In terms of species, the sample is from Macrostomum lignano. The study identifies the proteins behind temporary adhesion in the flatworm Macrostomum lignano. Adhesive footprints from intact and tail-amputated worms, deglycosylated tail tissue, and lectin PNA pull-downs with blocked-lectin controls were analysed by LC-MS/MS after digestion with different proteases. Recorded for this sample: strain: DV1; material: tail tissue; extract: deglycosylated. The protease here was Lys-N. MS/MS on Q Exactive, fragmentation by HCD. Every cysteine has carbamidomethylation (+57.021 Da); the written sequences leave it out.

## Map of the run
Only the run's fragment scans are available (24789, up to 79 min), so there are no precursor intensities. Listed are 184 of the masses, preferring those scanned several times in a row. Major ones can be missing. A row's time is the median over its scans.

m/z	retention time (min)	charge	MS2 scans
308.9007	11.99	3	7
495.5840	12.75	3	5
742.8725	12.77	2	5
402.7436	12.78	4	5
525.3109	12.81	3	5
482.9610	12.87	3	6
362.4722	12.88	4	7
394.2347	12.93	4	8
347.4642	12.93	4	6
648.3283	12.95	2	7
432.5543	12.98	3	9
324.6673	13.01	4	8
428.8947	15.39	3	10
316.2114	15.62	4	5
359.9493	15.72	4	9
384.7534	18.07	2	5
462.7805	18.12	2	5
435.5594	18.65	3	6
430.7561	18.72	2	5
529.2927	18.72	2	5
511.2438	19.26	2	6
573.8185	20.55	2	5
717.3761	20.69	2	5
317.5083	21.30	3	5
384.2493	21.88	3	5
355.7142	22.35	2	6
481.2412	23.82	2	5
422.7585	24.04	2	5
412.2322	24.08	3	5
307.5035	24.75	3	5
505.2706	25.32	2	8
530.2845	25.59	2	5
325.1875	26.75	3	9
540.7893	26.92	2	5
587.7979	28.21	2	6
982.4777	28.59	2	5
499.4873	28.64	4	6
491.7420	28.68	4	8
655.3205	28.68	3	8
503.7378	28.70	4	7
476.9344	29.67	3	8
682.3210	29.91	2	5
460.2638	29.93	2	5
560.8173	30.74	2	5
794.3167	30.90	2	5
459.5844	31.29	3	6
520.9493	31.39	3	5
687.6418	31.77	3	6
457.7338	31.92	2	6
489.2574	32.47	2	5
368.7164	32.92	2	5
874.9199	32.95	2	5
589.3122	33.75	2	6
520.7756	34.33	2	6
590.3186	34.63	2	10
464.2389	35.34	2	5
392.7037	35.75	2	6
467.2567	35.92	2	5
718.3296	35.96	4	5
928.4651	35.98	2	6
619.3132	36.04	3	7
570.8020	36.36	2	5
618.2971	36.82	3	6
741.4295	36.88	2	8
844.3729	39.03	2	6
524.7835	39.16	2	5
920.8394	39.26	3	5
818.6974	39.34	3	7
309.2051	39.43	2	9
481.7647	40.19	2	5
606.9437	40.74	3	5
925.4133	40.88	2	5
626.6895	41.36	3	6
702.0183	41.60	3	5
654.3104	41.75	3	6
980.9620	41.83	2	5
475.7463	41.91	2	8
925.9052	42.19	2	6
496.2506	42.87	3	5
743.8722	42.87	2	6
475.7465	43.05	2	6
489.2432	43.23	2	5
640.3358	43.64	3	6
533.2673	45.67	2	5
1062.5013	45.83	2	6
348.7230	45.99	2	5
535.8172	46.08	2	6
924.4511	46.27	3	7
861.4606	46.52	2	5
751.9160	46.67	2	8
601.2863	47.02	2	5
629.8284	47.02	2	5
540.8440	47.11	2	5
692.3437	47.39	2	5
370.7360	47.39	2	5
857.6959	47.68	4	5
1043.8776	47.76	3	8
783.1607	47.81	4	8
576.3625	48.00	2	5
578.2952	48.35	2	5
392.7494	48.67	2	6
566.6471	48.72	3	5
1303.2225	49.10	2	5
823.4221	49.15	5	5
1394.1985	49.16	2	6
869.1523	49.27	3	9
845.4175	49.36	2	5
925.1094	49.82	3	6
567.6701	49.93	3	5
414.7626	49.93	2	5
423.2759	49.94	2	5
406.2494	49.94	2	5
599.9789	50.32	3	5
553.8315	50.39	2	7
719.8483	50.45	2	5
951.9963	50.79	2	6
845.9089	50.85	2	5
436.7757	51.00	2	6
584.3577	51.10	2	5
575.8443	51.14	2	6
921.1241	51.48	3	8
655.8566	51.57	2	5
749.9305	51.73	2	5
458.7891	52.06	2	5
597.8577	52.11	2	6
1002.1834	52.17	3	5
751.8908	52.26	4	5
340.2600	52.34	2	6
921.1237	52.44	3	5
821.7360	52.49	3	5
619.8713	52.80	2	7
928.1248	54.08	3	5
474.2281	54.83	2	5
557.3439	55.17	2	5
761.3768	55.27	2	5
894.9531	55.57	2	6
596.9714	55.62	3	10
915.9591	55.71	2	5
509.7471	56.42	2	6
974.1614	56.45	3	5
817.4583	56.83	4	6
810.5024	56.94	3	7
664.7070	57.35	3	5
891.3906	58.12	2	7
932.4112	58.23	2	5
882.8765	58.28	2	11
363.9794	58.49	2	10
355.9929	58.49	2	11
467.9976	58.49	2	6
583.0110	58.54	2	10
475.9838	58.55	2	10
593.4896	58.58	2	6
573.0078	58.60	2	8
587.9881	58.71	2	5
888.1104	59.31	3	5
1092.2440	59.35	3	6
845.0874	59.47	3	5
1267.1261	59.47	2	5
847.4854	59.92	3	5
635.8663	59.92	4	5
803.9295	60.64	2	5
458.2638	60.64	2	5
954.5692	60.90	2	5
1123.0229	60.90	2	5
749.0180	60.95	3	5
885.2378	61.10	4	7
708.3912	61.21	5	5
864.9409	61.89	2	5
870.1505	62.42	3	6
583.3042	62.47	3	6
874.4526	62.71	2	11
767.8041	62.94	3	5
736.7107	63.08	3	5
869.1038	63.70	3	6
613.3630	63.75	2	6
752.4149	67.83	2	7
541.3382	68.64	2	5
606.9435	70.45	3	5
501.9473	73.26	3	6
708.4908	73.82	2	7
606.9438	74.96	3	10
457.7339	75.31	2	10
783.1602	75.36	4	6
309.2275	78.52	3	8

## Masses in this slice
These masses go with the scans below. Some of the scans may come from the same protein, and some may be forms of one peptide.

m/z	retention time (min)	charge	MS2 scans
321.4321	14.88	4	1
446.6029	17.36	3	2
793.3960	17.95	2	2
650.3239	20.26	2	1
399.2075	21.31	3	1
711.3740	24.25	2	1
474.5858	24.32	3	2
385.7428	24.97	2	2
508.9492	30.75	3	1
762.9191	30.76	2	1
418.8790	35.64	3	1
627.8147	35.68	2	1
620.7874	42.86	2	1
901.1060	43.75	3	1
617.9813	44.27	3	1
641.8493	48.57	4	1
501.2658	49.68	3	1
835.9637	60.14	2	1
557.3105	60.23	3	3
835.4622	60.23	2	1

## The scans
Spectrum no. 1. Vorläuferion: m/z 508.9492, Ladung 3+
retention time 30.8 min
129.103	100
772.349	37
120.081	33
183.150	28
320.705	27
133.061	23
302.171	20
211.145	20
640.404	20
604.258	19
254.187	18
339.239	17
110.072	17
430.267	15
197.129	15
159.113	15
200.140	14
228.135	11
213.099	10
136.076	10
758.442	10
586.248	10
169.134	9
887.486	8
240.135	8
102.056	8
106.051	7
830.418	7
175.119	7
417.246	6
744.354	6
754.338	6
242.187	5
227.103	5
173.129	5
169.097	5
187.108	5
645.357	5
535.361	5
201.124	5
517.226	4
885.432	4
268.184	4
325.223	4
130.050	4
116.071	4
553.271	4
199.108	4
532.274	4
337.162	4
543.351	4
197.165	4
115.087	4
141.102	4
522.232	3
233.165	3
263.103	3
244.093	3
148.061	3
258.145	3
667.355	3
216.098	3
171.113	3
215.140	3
First choice: KSGEDSPALPIKPVS [99%]
Protein: Uncharacterized protein (BOX15_Mlig008774g1, A0A267G2B0)
Annotation: {"Imm-E": 102.06, "y1": 106.05, "y2-H2O": 187.11, "b2-NH3": 199.11, "y3": 302.17, "y6++": 320.71, "int KPV": 325.22, "int PIK": 339.24, "y4": 430.27, "b5": 517.23, "int PIKPV": 535.36, "y5": 543.35, "b6-H2O": 586.25, "b6": 604.26, "y6": 640.40, "a8": 744.35, "b8-H2O": 754.34, "b8": 772.35, "b9": 885.43}
Likely interfering peptide: KELLDLER (2+, m/z 508.29): y1 175.12, b2 258.15, y3 417.25, y4 532.27, y5 645.36, y6 758.44, y7 887.49

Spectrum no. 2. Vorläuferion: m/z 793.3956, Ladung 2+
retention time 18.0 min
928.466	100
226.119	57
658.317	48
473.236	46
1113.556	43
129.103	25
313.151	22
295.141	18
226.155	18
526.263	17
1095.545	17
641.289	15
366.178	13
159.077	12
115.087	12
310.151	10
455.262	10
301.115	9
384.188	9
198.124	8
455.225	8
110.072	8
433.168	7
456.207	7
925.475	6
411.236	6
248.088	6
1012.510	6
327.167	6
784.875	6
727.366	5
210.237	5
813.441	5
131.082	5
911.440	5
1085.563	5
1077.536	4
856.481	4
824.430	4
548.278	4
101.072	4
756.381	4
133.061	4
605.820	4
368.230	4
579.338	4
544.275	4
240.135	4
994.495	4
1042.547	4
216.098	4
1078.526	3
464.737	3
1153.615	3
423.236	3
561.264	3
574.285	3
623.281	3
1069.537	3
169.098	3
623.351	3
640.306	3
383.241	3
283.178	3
First choice: KPAASPASNTSTPQSAA [99%]
Protein: Uncharacterized protein (BOX15_Mlig029912g2, A0A267DRE4)
Annotation: {"Imm-Q": 101.07, "b2": 226.16, "int PAA": 240.14, "int PQS-H2O": 295.14, "int PQS": 313.15, "int TPQ": 327.17, "b4": 368.23, "int PQSA": 384.19, "y5-H2O": 455.23, "b5": 455.26, "y5-NH3": 456.21, "y5": 473.24, "b12-H2O++": 548.28, "y6": 574.29, "b7": 623.35, "precursor-NH3++": 784.88, "b9": 824.43, "b10": 925.48, "b11-H2O": 994.50, "b11": 1012.51, "a12": 1085.56, "b12-H2O": 1095.55, "b12": 1113.56}

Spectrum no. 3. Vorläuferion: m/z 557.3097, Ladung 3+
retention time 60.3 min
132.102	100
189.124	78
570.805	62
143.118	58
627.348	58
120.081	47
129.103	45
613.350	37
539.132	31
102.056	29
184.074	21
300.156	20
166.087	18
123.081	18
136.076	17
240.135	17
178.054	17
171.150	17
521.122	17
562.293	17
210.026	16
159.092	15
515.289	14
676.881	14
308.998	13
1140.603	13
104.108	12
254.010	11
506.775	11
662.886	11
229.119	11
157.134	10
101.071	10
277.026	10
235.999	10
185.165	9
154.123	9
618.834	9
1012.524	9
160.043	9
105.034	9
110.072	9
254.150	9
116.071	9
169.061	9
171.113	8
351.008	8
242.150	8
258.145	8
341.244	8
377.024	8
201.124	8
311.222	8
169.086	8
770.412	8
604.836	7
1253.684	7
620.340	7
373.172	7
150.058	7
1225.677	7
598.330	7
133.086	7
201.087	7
First choice: KEDAVARIEQLVEGL [99%]
Protein: Uncharacterized protein (BOX15_Mlig008774g1, A0A267G2B0)
Annotation: {"Imm-Q": 101.07, "Imm-E": 102.06, "y1": 132.10, "y2-H2O": 171.11, "y2": 189.12, "b2-H2O": 240.14, "int AVA": 242.15, "b2": 258.15, "y3-H2O": 300.16, "b3": 373.17, "b9++": 506.78, "b10-NH3++": 562.29, "b10++": 570.81, "b11-NH3++": 618.83, "b11++": 627.35, "b12++": 676.88, "b7": 770.41, "b10": 1140.60, "b11": 1253.68}

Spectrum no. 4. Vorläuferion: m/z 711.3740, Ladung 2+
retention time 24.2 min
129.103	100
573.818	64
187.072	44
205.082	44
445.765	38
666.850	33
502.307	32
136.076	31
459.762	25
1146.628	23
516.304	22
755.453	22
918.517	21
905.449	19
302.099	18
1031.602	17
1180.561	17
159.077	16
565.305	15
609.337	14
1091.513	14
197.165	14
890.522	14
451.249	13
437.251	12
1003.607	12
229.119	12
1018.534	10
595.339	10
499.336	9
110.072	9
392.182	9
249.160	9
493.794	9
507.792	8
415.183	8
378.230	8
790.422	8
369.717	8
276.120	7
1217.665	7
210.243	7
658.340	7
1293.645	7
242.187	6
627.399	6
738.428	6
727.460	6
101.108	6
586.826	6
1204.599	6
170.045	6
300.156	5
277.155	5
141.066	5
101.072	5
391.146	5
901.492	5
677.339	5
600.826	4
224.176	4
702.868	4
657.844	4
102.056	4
First choice: KITRQQYLDADA [99%]
Protein: Uncharacterized protein (BOX15_Mlig008774g1, A0A267G2B0)
Annotation: {"Imm-Q": 101.07, "a1": 101.11, "Imm-Y": 136.08, "y2-H2O": 187.07, "y2": 205.08, "b2-H2O": 224.18, "int LD": 229.12, "b2": 242.19, "int YL-CO": 249.16, "y3": 276.12, "int YL": 277.16, "int LDA": 300.16, "int DAD": 302.10, "b6-NH3++": 369.72, "b6++": 378.23, "y4": 391.15, "int YLD": 392.18, "int LDAD": 415.18, "b7-NH3++": 451.25, "b7++": 459.76, "b4": 499.34, "b8-NH3++": 507.79, "b8++": 516.30, "b9-NH3++": 565.31, "b9++": 573.82, "b10-NH3++": 600.83, "b10++": 609.34, "b5": 627.40, "b11-H2O++": 657.84, "b11-NH3++": 658.34, "b11++": 666.85, "a6": 727.46, "b6-NH3": 738.43, "b6": 755.45, "a7": 890.52, "b7-NH3": 901.49, "b7": 918.52, "a8": 1003.61, "b8": 1031.60, "b9": 1146.63, "y10": 1180.56, "b10": 1217.67, "y11": 1293.65}

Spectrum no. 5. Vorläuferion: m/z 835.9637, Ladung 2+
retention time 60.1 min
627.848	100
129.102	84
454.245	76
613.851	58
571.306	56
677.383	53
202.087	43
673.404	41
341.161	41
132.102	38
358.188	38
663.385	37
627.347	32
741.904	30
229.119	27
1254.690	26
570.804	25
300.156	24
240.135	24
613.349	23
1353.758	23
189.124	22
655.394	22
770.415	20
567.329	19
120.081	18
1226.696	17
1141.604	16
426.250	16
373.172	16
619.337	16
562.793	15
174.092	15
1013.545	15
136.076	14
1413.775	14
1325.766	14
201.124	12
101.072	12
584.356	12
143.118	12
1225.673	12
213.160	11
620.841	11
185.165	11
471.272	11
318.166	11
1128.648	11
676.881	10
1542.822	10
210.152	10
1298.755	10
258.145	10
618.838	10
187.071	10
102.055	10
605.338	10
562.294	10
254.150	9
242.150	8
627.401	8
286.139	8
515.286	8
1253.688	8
First choice: KEDAVARIEQLVEGL isolated at M+1 [95%]
Protein: Uncharacterized protein (BOX15_Mlig008774g1, A0A267G2B0)
Annotation: {"Imm-Q": 101.07, "Imm-E": 102.06, "y1": 132.10, "y2": 189.12, "b2-H2O": 240.14, "int AVA": 242.15, "b2": 258.15, "int DAV": 286.14, "y3-H2O": 300.16, "y3": 318.17, "b3": 373.17, "b10-NH3++": 562.29, "b10-NH3++ isotope": 562.79, "b10++": 570.80, "b10++ isotope": 571.31, "b11-NH3++": 618.84, "b11-NH3++ isotope": 619.34, "b11++": 627.35, "b11++ isotope": 627.85, "b12++": 676.88, "b12++ isotope": 677.38, "b7": 770.42, "b11": 1253.69, "b11 isotope": 1254.69}

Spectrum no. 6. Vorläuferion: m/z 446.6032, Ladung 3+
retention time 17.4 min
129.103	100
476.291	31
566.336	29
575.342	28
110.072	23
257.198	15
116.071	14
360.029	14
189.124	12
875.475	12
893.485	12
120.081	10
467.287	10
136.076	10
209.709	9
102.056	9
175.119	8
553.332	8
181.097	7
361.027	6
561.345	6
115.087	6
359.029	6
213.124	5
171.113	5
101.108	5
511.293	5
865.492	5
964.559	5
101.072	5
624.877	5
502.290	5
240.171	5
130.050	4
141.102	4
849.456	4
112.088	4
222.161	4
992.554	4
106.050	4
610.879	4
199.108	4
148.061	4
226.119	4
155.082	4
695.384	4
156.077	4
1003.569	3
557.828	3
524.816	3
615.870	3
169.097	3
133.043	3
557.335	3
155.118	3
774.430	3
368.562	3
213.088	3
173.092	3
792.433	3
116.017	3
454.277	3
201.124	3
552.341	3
First choice: KKTAARPPTPTVA [90%]
Protein: Uncharacterized protein (BOX15_Mlig029912g2, A0A267DRE4)
Annotation: {"a1": 101.11, "Imm-R-NH3": 112.09, "b2++": 129.10, "int TA-H2O": 155.08, "b3-NH3++": 171.11, "int TA": 173.09, "int PT-H2O": 181.10, "y2": 189.12, "int PT": 199.11, "int TV": 201.12, "b2-NH3": 240.17, "b2": 257.20, "b9-H2O++": 467.29, "b9++": 476.29, "b10++": 524.82, "b11-H2O++": 566.34, "b11++": 575.34, "b12-H2O++": 615.87, "b12++": 624.88}

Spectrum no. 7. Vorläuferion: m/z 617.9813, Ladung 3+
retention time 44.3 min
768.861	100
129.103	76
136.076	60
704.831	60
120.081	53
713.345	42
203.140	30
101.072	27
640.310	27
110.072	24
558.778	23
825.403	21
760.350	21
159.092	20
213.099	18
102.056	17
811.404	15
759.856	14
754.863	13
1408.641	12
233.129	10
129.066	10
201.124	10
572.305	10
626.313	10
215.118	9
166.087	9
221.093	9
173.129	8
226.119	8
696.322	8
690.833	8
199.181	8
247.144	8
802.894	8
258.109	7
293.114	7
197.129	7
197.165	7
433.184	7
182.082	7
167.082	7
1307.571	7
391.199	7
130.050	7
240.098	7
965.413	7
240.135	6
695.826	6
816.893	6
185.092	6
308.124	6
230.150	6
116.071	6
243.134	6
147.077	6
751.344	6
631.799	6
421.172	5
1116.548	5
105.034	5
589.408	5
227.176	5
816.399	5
First choice: KTLNDMRQEYEQLIA [99%]
Protein: Keratin, type I cytoskeletal 9 (KRT9, P35527, Homo sapiens) (or a close relative), a common contaminant
Annotation: {"Imm-Q": 101.07, "Imm-E": 102.06, "Imm-Y": 136.08, "int LI-CO": 199.18, "y2": 203.14, "int LI": 227.18, "b2": 230.15, "int QE-H2O": 240.10, "int QE": 258.11, "int EY": 293.11, "int QEY": 421.17, "b9++": 558.78, "b5": 572.31, "b10-NH3++": 631.80, "b10++": 640.31, "b11-H2O++": 695.83, "b11-NH3++": 696.32, "b11++": 704.83, "b12-H2O++": 759.86, "b12-NH3++": 760.35, "b12++": 768.86, "y13-H2O++": 802.89, "b13-H2O++": 816.40, "b13-NH3++": 816.89, "b13++": 825.40, "b9": 1116.55}

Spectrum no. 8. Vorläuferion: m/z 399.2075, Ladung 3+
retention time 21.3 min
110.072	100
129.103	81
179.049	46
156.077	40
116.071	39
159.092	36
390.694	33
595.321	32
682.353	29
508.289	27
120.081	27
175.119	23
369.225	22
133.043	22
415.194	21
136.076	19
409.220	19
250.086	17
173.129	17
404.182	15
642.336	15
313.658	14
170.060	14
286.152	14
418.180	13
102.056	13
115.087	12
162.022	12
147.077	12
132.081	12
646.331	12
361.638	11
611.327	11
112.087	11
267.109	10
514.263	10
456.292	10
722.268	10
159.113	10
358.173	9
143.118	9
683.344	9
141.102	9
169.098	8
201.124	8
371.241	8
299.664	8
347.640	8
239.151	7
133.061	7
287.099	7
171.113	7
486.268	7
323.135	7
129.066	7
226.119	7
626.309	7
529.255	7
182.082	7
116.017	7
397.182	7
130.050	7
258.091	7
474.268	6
First choice: KNDGVSSVRAY [99%]
Protein: Uncharacterized protein (BOX15_Mlig008774g1, A0A267G2B0)
Annotation: {"Imm-R-NH3": 112.09, "Imm-Y": 136.08, "y1": 182.08, "b2-NH3": 226.12, "b3": 358.17, "b4-H2O": 397.18, "y3": 409.22, "b4": 415.19, "a5": 486.27, "y4": 508.29, "b5": 514.26, "y5": 595.32, "y6": 682.35}

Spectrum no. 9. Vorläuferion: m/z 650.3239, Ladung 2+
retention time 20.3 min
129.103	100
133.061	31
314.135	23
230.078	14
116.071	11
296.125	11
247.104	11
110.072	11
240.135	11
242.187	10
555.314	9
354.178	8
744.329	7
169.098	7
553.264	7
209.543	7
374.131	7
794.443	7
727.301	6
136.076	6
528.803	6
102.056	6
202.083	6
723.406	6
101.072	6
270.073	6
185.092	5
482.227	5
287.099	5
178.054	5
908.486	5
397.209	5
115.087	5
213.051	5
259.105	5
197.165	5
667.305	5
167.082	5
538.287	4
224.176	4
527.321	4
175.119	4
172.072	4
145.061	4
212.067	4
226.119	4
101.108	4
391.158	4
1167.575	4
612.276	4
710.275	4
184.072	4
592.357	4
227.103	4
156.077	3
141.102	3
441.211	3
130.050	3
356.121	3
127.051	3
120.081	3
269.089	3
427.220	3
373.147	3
First choice: KLPSEPAANSGNN isolated at M+1 [99%]
Protein: Lethal giant larvae homologue 2 domain-containing protein (BOX15_Mlig021097g1, A0A267EPQ3)
Annotation: {"a1": 101.11, "Imm-E": 102.06, "y1": 133.06, "b2-H2O": 224.18, "y2-NH3": 230.08, "int PAA": 240.14, "b2": 242.19, "y2": 247.10, "int NSG": 259.11, "y3-NH3": 287.10, "int PSE-H2O": 296.13, "int PSE": 314.14, "int PAAN": 354.18, "y4-H2O": 373.15, "y4-NH3": 374.13, "y4": 391.16, "int LPSE": 427.22, "int PAANS": 441.21, "int PSEPA": 482.23, "a5": 527.32, "b5-NH3": 538.29, "int PSEPAA": 553.26, "b5": 555.31, "b7": 723.41, "y8-NH3": 727.30, "y8": 744.33, "b8": 794.44, "b9": 908.49}

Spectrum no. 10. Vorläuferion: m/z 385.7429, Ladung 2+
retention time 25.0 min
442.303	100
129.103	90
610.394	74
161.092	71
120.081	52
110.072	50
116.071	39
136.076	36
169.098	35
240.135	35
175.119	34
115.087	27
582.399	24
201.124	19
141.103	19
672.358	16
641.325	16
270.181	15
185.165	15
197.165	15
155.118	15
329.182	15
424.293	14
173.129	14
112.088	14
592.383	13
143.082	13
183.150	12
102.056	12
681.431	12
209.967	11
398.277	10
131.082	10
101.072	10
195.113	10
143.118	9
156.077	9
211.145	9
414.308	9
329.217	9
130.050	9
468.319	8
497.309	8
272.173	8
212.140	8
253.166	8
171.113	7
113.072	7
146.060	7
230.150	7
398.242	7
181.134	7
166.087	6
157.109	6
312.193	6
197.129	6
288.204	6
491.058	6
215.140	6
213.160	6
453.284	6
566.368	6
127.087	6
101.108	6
First choice: KTVLPAAA [99%]
Protein: Uncharacterized protein (BOX15_Mlig008774g1, A0A267G2B0)
Annotation: {"a1": 101.11, "y2-H2O": 143.08, "y2": 161.09, "b2-H2O": 212.14, "b2": 230.15, "int PAA": 240.14, "b5++": 270.18, "b3-NH3": 312.19, "y4": 329.18, "b3": 329.22, "a4": 414.31, "b4-H2O": 424.29, "b4": 442.30, "a6": 582.40, "b6-H2O": 592.38, "b6": 610.39, "b7": 681.43}

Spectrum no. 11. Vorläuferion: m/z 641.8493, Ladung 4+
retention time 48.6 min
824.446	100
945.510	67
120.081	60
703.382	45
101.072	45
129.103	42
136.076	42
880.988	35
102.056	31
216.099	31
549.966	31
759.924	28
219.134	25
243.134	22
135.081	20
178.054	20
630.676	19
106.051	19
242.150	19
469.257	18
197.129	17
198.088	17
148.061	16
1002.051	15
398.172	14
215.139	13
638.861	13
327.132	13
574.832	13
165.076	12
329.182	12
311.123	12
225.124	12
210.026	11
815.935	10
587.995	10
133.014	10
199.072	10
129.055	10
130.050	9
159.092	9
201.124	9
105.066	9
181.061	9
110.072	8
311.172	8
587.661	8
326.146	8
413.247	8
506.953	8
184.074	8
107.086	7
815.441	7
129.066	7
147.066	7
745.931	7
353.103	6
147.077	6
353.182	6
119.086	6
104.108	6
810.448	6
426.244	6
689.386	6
First choice: KEVTQLRHGVQELEIELQSQLS [90%]
Protein: Keratin, type I cytoskeletal 9 (KRT9, P35527, Homo sapiens) (or a close relative), a common contaminant
Annotation: {"Imm-Q": 101.07, "Imm-E": 102.06, "y1": 106.05, "Imm-H": 110.07, "int QS-H2O": 198.09, "y2-H2O": 201.12, "int EL-CO": 215.14, "int QS": 216.10, "y2": 219.13, "int EL-H2O": 225.12, "int QL": 242.15, "int EL": 243.13, "y3-H2O": 329.18, "b11+++": 426.24, "b12+++": 469.26, "b13+++": 506.95, "b14+++": 549.97, "b10++": 574.83, "b15+++": 587.66, "b15+++ isotope": 588.00, "b16+++": 630.68, "b11++": 638.86, "b12++": 703.38, "b13++": 759.92, "b14-H2O++": 815.44, "b14-NH3++": 815.94, "b14++": 824.45, "b15++": 880.99, "b16++": 945.51, "b17++": 1002.05}

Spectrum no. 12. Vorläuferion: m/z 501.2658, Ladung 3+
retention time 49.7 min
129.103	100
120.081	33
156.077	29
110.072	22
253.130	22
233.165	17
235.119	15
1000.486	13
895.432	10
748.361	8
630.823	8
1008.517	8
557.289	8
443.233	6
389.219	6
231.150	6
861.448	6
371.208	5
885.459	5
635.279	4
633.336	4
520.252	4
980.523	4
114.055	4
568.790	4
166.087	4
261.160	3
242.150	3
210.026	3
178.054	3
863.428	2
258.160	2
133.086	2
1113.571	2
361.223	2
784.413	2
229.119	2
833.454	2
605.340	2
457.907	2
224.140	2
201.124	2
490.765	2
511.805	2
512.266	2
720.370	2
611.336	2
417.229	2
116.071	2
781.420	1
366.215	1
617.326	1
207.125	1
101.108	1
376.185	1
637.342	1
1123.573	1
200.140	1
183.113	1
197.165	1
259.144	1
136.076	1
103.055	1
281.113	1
First choice: [+42.0106]-AKFIDTFRDLPH [99%]
Protein: Lethal giant larvae homologue 2 domain-containing protein (BOX15_Mlig021097g1, A0A267EPQ3)
Annotation: {"Imm-K": 101.11, "Imm-H": 110.07, "b1": 114.06, "Imm-F": 120.08, "y1": 156.08, "int ID-CO": 201.12, "b2-H2O": 224.14, "int ID": 229.12, "int FI-CO": 233.17, "y2-H2O": 235.12, "b2": 242.15, "y2": 253.13, "int FI": 261.16, "a3": 361.22, "y3": 366.22, "b3-H2O": 371.21, "int FID": 376.19, "b3": 389.22, "y7++": 443.23, "int DTFR": 520.25, "y9++": 557.29, "b9++": 568.79, "b5": 617.33, "y10++": 630.82, "y5": 637.34, "y6": 784.41, "y7": 885.46, "y8": 1000.49, "y9": 1113.57}

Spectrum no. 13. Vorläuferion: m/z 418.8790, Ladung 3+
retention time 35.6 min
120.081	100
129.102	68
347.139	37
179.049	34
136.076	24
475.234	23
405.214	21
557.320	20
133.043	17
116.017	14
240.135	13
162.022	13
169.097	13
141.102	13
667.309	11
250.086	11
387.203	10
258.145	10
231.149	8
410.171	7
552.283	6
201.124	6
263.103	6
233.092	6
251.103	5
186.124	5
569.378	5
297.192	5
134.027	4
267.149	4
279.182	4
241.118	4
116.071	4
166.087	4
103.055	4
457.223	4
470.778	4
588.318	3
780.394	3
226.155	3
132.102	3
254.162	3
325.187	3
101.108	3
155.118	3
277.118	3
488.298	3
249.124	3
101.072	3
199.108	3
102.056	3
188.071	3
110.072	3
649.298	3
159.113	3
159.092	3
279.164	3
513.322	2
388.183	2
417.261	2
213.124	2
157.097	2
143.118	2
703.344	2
First choice: KEFFDIKPAC [99%]
Protein: a variant or close relative of Lethal giant larvae homologue 2 domain-containing protein (BOX15_Mlig021097g1, A0A267EPQ3)
Annotation: {"a1": 101.11, "Imm-E": 102.06, "Imm-F": 120.08, "Imm-C(cam)": 133.04, "int PA-CO": 141.10, "int PA": 169.10, "y1": 179.05, "int KP": 226.16, "b2-H2O": 240.14, "b2-NH3": 241.12, "int EF-CO": 249.12, "y2": 250.09, "b2": 258.15, "int FD": 263.10, "int EF": 277.12, "int KPA": 297.19, "y3": 347.14, "b3-H2O": 387.20, "b3-NH3": 388.18, "b3": 405.21, "int FFD": 410.17, "y4-H2O": 457.22, "y4": 475.23, "b4": 552.28, "y5": 588.32, "b5-H2O": 649.30, "b5": 667.31, "y6": 703.34, "b6": 780.39}

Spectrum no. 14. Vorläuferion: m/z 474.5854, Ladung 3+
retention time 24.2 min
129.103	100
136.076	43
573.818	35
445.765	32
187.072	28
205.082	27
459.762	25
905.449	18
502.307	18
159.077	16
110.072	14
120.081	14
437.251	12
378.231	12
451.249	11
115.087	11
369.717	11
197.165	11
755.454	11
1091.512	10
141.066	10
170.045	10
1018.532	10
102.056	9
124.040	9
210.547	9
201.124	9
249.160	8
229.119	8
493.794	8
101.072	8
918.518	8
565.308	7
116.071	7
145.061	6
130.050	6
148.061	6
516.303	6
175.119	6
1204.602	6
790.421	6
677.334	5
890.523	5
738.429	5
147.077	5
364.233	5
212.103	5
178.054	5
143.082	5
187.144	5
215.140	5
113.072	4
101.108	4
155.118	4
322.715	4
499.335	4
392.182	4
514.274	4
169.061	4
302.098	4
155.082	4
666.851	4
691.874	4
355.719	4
The same neutral mass as scan 4, at another charge and at about the same time. The peaks in common include scan 4's b6, b6++, b7, b7++, b8++, b9++, b11++ and y2.
First choice: KITRQQYLDADA [99%]
Protein: Uncharacterized protein (BOX15_Mlig008774g1, A0A267G2B0)
Annotation: {"Imm-Q": 101.07, "a1": 101.11, "Imm-Y": 136.08, "y2-H2O": 187.07, "y2": 205.08, "int DAD": 302.10, "b6-NH3++": 369.72, "b6++": 378.23, "int YLD": 392.18, "b7-NH3++": 451.25, "b7++": 459.76, "b4": 499.34, "int TRQQ": 514.27, "b8++": 516.30, "b9-NH3++": 565.31, "b9++": 573.82, "b11++": 666.85, "b6-NH3": 738.43, "b6": 755.45, "a7": 890.52, "b7": 918.52}

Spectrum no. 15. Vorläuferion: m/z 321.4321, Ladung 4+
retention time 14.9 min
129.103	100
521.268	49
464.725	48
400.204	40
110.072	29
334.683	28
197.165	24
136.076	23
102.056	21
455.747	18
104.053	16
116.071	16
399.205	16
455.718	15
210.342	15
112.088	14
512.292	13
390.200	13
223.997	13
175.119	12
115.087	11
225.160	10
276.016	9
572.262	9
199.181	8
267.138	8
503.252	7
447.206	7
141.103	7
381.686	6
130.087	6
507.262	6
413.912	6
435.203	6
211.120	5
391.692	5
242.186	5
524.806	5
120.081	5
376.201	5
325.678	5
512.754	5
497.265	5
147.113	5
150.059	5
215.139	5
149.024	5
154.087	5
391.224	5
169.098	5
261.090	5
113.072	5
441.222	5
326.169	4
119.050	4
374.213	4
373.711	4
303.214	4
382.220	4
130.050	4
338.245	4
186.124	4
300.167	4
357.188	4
First choice: KILEARHREM [99%]
Protein: Uncharacterized protein (BOX15_Mlig008431g2, A0A267EJ23)
Annotation: {"Imm-E": 102.06, "Imm-M": 104.05, "Imm-H": 110.07, "Imm-R-NH3": 112.09, "y1": 150.06, "b2-NH3": 225.16, "b2": 242.19, "y2-H2O": 261.09, "y6+++": 267.14, "b3-NH3": 338.25, "int EAR": 357.19, "y6-NH3++": 391.69, "y6++": 400.20, "y3": 435.20, "y7-H2O++": 455.72, "y7++": 464.73, "y8-NH3++": 512.75, "y8++": 521.27, "y4": 572.26}

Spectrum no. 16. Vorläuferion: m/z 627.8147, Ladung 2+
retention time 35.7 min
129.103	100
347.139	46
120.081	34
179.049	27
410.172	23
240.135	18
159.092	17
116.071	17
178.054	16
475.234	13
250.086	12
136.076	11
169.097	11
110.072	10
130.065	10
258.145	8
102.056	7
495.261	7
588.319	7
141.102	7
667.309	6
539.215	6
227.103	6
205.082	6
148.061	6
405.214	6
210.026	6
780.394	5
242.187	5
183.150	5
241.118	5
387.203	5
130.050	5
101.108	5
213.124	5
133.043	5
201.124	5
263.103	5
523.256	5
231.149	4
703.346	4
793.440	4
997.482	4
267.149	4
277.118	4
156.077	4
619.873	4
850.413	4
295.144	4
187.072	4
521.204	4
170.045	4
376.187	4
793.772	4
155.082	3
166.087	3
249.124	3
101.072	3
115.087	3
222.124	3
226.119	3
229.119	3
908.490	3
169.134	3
The same neutral mass as scan 13, in a different charge state and at about the same time. Shared peaks include scan 13's b5, b6, y1, y2, y3, y4, y5 and y6.
First choice: KEFFDIKPAC [99%]
Protein: a variant or close relative of Lethal giant larvae homologue 2 domain-containing protein (BOX15_Mlig021097g1, A0A267EPQ3)
Annotation: {"a1": 101.11, "Imm-E": 102.06, "Imm-F": 120.08, "Imm-C(cam)": 133.04, "y1": 179.05, "b2-H2O": 240.14, "b2-NH3": 241.12, "y2": 250.09, "b2": 258.15, "y3": 347.14, "int FDI": 376.19, "b3-H2O": 387.20, "b3": 405.21, "int FFD": 410.17, "y4": 475.23, "int FFDI": 523.26, "int EFFD": 539.22, "y5": 588.32, "b5": 667.31, "y6": 703.35, "b6": 780.39, "y7": 850.41, "b7": 908.49, "y8": 997.48}

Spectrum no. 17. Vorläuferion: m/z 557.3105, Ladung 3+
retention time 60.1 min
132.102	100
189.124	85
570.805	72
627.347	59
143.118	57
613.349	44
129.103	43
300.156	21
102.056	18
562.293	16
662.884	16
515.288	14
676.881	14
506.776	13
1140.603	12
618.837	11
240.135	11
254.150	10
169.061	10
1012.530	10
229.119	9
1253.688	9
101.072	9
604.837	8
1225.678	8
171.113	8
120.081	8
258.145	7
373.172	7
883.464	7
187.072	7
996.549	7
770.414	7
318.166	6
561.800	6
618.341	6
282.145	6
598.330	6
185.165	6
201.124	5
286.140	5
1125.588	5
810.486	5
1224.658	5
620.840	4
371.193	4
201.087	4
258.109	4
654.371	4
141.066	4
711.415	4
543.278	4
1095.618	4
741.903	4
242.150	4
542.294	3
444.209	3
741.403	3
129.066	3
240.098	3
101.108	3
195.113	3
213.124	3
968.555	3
Same precursor as scan 3 and at about the same time. The peaks in common include scan 3's b9++, b10, b10++, b11, b11++, b12++, y1 and y2.
First choice: KEDAVARIEQLVEGL [99%]
Protein: Uncharacterized protein (BOX15_Mlig008774g1, A0A267G2B0)
Annotation: {"Imm-Q": 101.07, "a1": 101.11, "Imm-E": 102.06, "y1": 132.10, "y2-H2O": 171.11, "int DA": 187.07, "y2": 189.12, "int VE-CO": 201.12, "int VE": 229.12, "int EQ-H2O": 240.10, "b2-H2O": 240.14, "int QL": 242.15, "int EQ": 258.11, "b2": 258.15, "int DAV": 286.14, "y3-H2O": 300.16, "y3": 318.17, "int IEQ": 371.19, "b3": 373.17, "b4": 444.21, "b9++": 506.78, "b5": 543.28, "b10-H2O++": 561.80, "b10-NH3++": 562.29, "b10++": 570.81, "b11-H2O++": 618.34, "b11-NH3++": 618.84, "b11++": 627.35, "b12++": 676.88, "b13++": 741.40, "b13++ isotope": 741.90, "b7": 770.41, "b10": 1140.60, "b11": 1253.69}

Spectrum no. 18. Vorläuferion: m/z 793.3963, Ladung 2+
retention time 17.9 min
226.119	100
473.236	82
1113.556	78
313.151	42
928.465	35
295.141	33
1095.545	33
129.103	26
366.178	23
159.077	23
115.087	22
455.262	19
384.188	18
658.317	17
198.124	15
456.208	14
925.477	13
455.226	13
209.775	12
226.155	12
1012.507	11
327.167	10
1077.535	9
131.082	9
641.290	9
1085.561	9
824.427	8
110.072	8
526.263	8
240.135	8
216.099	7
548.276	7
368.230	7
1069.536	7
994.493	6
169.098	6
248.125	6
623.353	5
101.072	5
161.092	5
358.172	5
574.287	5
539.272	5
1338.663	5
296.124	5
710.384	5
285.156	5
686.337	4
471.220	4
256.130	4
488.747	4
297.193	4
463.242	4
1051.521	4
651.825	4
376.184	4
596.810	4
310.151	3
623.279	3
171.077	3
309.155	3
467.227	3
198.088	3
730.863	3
The same precursor as scan 2 and at about the same time. The peaks in common include that scan's b5, b7, b9, b10, b11, b12, y5 and y6.
First choice: KPAASPASNTSTPQSAA [99%]
Protein: Uncharacterized protein (BOX15_Mlig029912g2, A0A267DRE4)
Annotation: {"Imm-Q": 101.07, "int AS-CO": 131.08, "int AS": 159.08, "y2": 161.09, "int PA": 169.10, "int NT-H2O": 198.09, "int PQ-CO": 198.12, "int NT": 216.10, "int PQ": 226.12, "b2": 226.16, "int PAA": 240.14, "y3": 248.13, "int ASP": 256.13, "int PQS-H2O": 295.14, "b3": 297.19, "int TPQ-H2O": 309.16, "int PQS": 313.15, "int TPQ": 327.17, "y4-H2O": 358.17, "b4": 368.23, "y4": 376.18, "int PQSA": 384.19, "y5-H2O": 455.23, "b5": 455.26, "y5-NH3": 456.21, "b10++": 463.24, "int PASNT": 471.22, "y5": 473.24, "b12-H2O++": 548.28, "y6": 574.29, "b7": 623.35, "b8": 710.38, "b9": 824.43, "b10": 925.48, "b11-H2O": 994.49, "b11": 1012.51, "a12": 1085.56, "b12-H2O": 1095.55, "b12": 1113.56, "b14": 1338.66}

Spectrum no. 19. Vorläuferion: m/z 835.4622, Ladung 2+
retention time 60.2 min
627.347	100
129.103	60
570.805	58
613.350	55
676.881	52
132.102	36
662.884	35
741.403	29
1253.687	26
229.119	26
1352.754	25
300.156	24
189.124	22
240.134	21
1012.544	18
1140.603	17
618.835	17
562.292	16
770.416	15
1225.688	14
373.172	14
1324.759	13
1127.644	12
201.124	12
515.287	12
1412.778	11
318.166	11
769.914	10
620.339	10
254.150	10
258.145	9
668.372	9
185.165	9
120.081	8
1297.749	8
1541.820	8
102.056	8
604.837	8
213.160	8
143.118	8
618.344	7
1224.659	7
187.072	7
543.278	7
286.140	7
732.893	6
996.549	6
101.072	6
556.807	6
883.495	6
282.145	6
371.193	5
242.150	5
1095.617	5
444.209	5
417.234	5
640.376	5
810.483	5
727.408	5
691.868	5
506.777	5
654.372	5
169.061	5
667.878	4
Same neutral mass as scan 17, at another charge and at about the same time. Shared peaks include that scan's b10++, b11, b11++, b12++, b13++, y1, y2 and y3.
First choice: KEDAVARIEQLVEGL [99%]
Protein: Uncharacterized protein (BOX15_Mlig008774g1, A0A267G2B0)
Annotation: {"Imm-Q": 101.07, "Imm-E": 102.06, "y1": 132.10, "int LV-CO": 185.17, "int DA": 187.07, "y2": 189.12, "int VE-CO": 201.12, "int LV": 213.16, "int VE": 229.12, "b2-H2O": 240.13, "int QL": 242.15, "b2": 258.15, "int DAV": 286.14, "y3-H2O": 300.16, "y3": 318.17, "int IEQ": 371.19, "b3": 373.17, "y4": 417.23, "b4": 444.21, "b9++": 506.78, "a5": 515.29, "b5": 543.28, "b10-NH3++": 562.29, "b10++": 570.81, "b11-H2O++": 618.34, "b11-NH3++": 618.84, "b11++": 627.35, "b12-H2O++": 667.88, "b12-NH3++": 668.37, "b12++": 676.88, "b13-NH3++": 732.89, "b13++": 741.40, "b14++": 769.91, "b7": 770.42, "b8": 883.50, "b9": 1012.54, "y10": 1127.64, "b10": 1140.60, "a11": 1225.69, "b11": 1253.69, "y12": 1297.75, "a12": 1324.76, "b12": 1352.75, "y13": 1412.78, "y14": 1541.82}

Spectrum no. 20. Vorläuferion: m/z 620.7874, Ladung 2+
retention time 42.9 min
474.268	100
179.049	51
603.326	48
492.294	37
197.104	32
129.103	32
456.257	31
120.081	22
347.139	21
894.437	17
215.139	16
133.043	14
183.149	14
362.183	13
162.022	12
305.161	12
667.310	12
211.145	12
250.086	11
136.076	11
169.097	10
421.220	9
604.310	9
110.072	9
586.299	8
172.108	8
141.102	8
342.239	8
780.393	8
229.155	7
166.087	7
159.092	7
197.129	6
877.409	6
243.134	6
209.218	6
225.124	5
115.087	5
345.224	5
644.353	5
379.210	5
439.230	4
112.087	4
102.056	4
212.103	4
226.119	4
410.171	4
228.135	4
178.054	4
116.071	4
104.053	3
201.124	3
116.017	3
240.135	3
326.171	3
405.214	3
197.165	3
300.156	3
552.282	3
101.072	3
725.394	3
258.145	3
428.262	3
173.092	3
First choice: KEFFDINPAC [99%]
Protein: Lethal giant larvae homologue 2 domain-containing protein (BOX15_Mlig021097g1, A0A267EPQ3)
Annotation: {"Imm-E": 102.06, "Imm-F": 120.08, "Imm-C(cam)": 133.04, "y1": 179.05, "b2-H2O": 240.14, "y2": 250.09, "b2": 258.15, "y3": 347.14, "b3": 405.21, "int FFD": 410.17, "b4": 552.28, "b5": 667.31, "b6": 780.39, "b7-NH3": 877.41, "b7": 894.44}

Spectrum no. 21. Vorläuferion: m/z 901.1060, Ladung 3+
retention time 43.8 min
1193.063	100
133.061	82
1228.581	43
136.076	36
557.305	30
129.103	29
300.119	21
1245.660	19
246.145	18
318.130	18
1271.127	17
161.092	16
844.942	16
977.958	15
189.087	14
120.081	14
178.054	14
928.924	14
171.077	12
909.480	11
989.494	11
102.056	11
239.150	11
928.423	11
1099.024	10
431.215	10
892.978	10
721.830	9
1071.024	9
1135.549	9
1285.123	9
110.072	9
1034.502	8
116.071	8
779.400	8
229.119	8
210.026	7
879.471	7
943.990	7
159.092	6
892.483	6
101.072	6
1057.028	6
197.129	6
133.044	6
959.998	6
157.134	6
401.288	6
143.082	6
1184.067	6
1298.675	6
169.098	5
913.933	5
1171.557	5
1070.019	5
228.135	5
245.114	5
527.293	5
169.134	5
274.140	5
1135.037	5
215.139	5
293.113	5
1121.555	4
First choice: TSEIVGLQDRRSALYQCYEDAIN [90%]
Protein: Uncharacterized protein (BOX15_Mlig008774g1, A0A267G2B0)
Annotation: {"Imm-Q": 101.07, "Imm-E": 102.06, "Imm-C(cam)": 133.04, "y1": 133.06, "Imm-Y": 136.08, "a2": 161.09, "b2-H2O": 171.08, "b2": 189.09, "y2-H2O": 228.14, "y2-NH3": 229.12, "y2": 246.15, "int YE": 293.11, "b3-H2O": 300.12, "b3": 318.13, "b4": 431.22, "b16++": 909.48, "y15-H2O++": 928.42, "y15-NH3++": 928.92, "b17++": 989.49, "b18++": 1071.02, "b19++": 1135.55, "b20-H2O++": 1184.07, "b20++": 1193.06, "b21++": 1228.58, "b22++": 1285.12}

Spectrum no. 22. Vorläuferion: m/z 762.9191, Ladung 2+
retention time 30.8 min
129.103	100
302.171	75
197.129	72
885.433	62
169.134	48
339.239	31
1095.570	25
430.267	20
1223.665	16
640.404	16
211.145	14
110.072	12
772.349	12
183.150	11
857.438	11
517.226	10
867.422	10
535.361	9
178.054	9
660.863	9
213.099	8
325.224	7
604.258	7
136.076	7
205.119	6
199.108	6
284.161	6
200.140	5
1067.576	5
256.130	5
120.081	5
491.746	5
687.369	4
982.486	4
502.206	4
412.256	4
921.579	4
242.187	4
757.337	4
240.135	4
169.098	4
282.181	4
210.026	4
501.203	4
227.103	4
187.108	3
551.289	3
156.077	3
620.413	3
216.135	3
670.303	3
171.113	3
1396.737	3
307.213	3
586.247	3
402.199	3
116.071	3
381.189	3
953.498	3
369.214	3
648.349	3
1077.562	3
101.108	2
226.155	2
Same neutral mass as scan 1, at another charge and at about the same time. Shared peaks include that scan's b5, b6, b8, b9, y3, y4 and y6.
First choice: KSGEDSPALPIKPVS [99%]
Protein: Uncharacterized protein (BOX15_Mlig008774g1, A0A267G2B0)
Annotation: {"a1": 101.11, "int PA": 169.10, "int PV-CO": 169.13, "int LP-CO": 183.15, "y2-H2O": 187.11, "int PV": 197.13, "b2-NH3": 199.11, "y2": 205.12, "int LP": 211.15, "b2": 216.14, "int KP": 226.16, "int IK": 242.19, "b3-NH3": 256.13, "int PAL": 282.18, "y3-H2O": 284.16, "y3": 302.17, "int KPV": 325.22, "int PIK": 339.24, "int SPAL": 369.21, "b4": 402.20, "y4-H2O": 412.26, "y4": 430.27, "b10++": 491.75, "b5": 517.23, "int PIKPV": 535.36, "b6-H2O": 586.25, "b6": 604.26, "int PALPIK": 620.41, "y6": 640.40, "b13++": 660.86, "b8": 772.35, "a9": 857.44, "b9-H2O": 867.42, "b9": 885.43, "y9": 921.58, "b10": 982.49, "a11": 1067.58, "b11-H2O": 1077.56, "b11": 1095.57, "b12": 1223.67, "y14": 1396.74}

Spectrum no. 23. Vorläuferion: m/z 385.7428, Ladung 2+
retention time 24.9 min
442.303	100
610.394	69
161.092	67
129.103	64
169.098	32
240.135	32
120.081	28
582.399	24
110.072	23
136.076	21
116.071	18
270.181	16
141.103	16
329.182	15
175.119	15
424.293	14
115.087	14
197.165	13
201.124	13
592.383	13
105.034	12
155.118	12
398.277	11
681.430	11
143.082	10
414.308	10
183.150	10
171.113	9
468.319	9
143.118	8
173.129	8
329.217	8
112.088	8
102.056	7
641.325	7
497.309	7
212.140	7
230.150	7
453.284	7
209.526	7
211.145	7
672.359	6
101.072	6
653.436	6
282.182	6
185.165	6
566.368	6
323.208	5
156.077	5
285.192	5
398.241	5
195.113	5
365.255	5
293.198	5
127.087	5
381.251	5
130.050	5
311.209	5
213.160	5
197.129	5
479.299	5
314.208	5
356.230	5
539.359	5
Same precursor as scan 10 and at about the same time. Shared peaks include scan 10's b2, b3, b4, b5++, b6, b7, y2 and y4.
First choice: KTVLPAAA [99%]
Protein: Uncharacterized protein (BOX15_Mlig008774g1, A0A267G2B0)
Annotation: {"y2-H2O": 143.08, "y2": 161.09, "b2-H2O": 212.14, "b2": 230.15, "int PAA": 240.14, "b5++": 270.18, "int LPA": 282.18, "b3-H2O": 311.21, "int TVL": 314.21, "y4": 329.18, "b3": 329.22, "int VLPA": 381.25, "a4": 414.31, "b4-H2O": 424.29, "b4": 442.30, "b5": 539.36, "a6": 582.40, "b6-H2O": 592.38, "b6": 610.39, "a7": 653.44, "b7": 681.43}

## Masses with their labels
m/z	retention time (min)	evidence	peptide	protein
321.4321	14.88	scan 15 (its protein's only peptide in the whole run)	KILEARHREM	Uncharacterized protein (A0A267EJ23) (rests on one peptide)
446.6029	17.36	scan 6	KKTAARPPTPTVA	Uncharacterized protein (A0A267DRE4)
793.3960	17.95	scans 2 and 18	KPAASPASNTSTPQSAA	Uncharacterized protein (A0A267DRE4)
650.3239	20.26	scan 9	KLPSEPAANSGNN isolated at M+1	Lethal giant larvae homologue 2 domain-containing protein (A0A267EPQ3)
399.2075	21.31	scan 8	KNDGVSSVRAY	Uncharacterized protein (A0A267G2B0)
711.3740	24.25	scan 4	KITRQQYLDADA	Uncharacterized protein (A0A267G2B0)
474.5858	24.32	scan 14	KITRQQYLDADA	Uncharacterized protein (A0A267G2B0)
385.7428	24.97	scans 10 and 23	KTVLPAAA	Uncharacterized protein (A0A267G2B0)
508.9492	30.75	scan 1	KSGEDSPALPIKPVS	Uncharacterized protein (A0A267G2B0)
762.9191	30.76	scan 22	KSGEDSPALPIKPVS	Uncharacterized protein (A0A267G2B0)
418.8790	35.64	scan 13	KEFFDIKPAC	a variant or close relative of Lethal giant larvae homologue 2 domain-containing protein (A0A267EPQ3)
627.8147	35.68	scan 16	KEFFDIKPAC	a variant or close relative of Lethal giant larvae homologue 2 domain-containing protein (A0A267EPQ3)
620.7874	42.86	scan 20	KEFFDINPAC	Lethal giant larvae homologue 2 domain-containing protein (A0A267EPQ3)
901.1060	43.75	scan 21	TSEIVGLQDRRSALYQCYEDAIN	Uncharacterized protein (A0A267G2B0)
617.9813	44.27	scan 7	KTLNDMRQEYEQLIA	KRT9 of Homo sapiens (or a close relative), a contaminant
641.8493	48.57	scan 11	KEVTQLRHGVQELEIELQSQLS	KRT9 of Homo sapiens (or a close relative), a contaminant
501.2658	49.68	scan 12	[+42.0106]-AKFIDTFRDLPH	Lethal giant larvae homologue 2 domain-containing protein (A0A267EPQ3)
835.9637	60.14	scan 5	KEDAVARIEQLVEGL isolated at M+1	Uncharacterized protein (A0A267G2B0)
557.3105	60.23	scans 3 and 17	KEDAVARIEQLVEGL	Uncharacterized protein (A0A267G2B0)
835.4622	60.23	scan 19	KEDAVARIEQLVEGL	Uncharacterized protein (A0A267G2B0)

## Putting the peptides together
- Scans 1, 3, 4, 5, 8, 10, 14, 17, 19, 21, 22 and 23: 6 peptides of Uncharacterized protein (BOX15_Mlig008774g1, A0A267G2B0). These scans cover residues 74-88, 246-264, 455-477, 557-568 and 574-588 of its 588 residues.
- Scans 2, 6 and 18: 2 peptides of Uncharacterized protein (BOX15_Mlig029912g2, A0A267DRE4). These scans cover residues 123-139 and 143-155 of its 634 residues.
- Scans 7 and 11: 2 peptides of Keratin, type I cytoskeletal 9 (KRT9, P35527, Homo sapiens), a common contaminant. These scans cover residues 321-335 and 368-389 of its 623 residues.
- Scans 9, 12, 13, 16 and 20: 4 peptides of Lethal giant larvae homologue 2 domain-containing protein (BOX15_Mlig021097g1, A0A267EPQ3) or of its close relatives.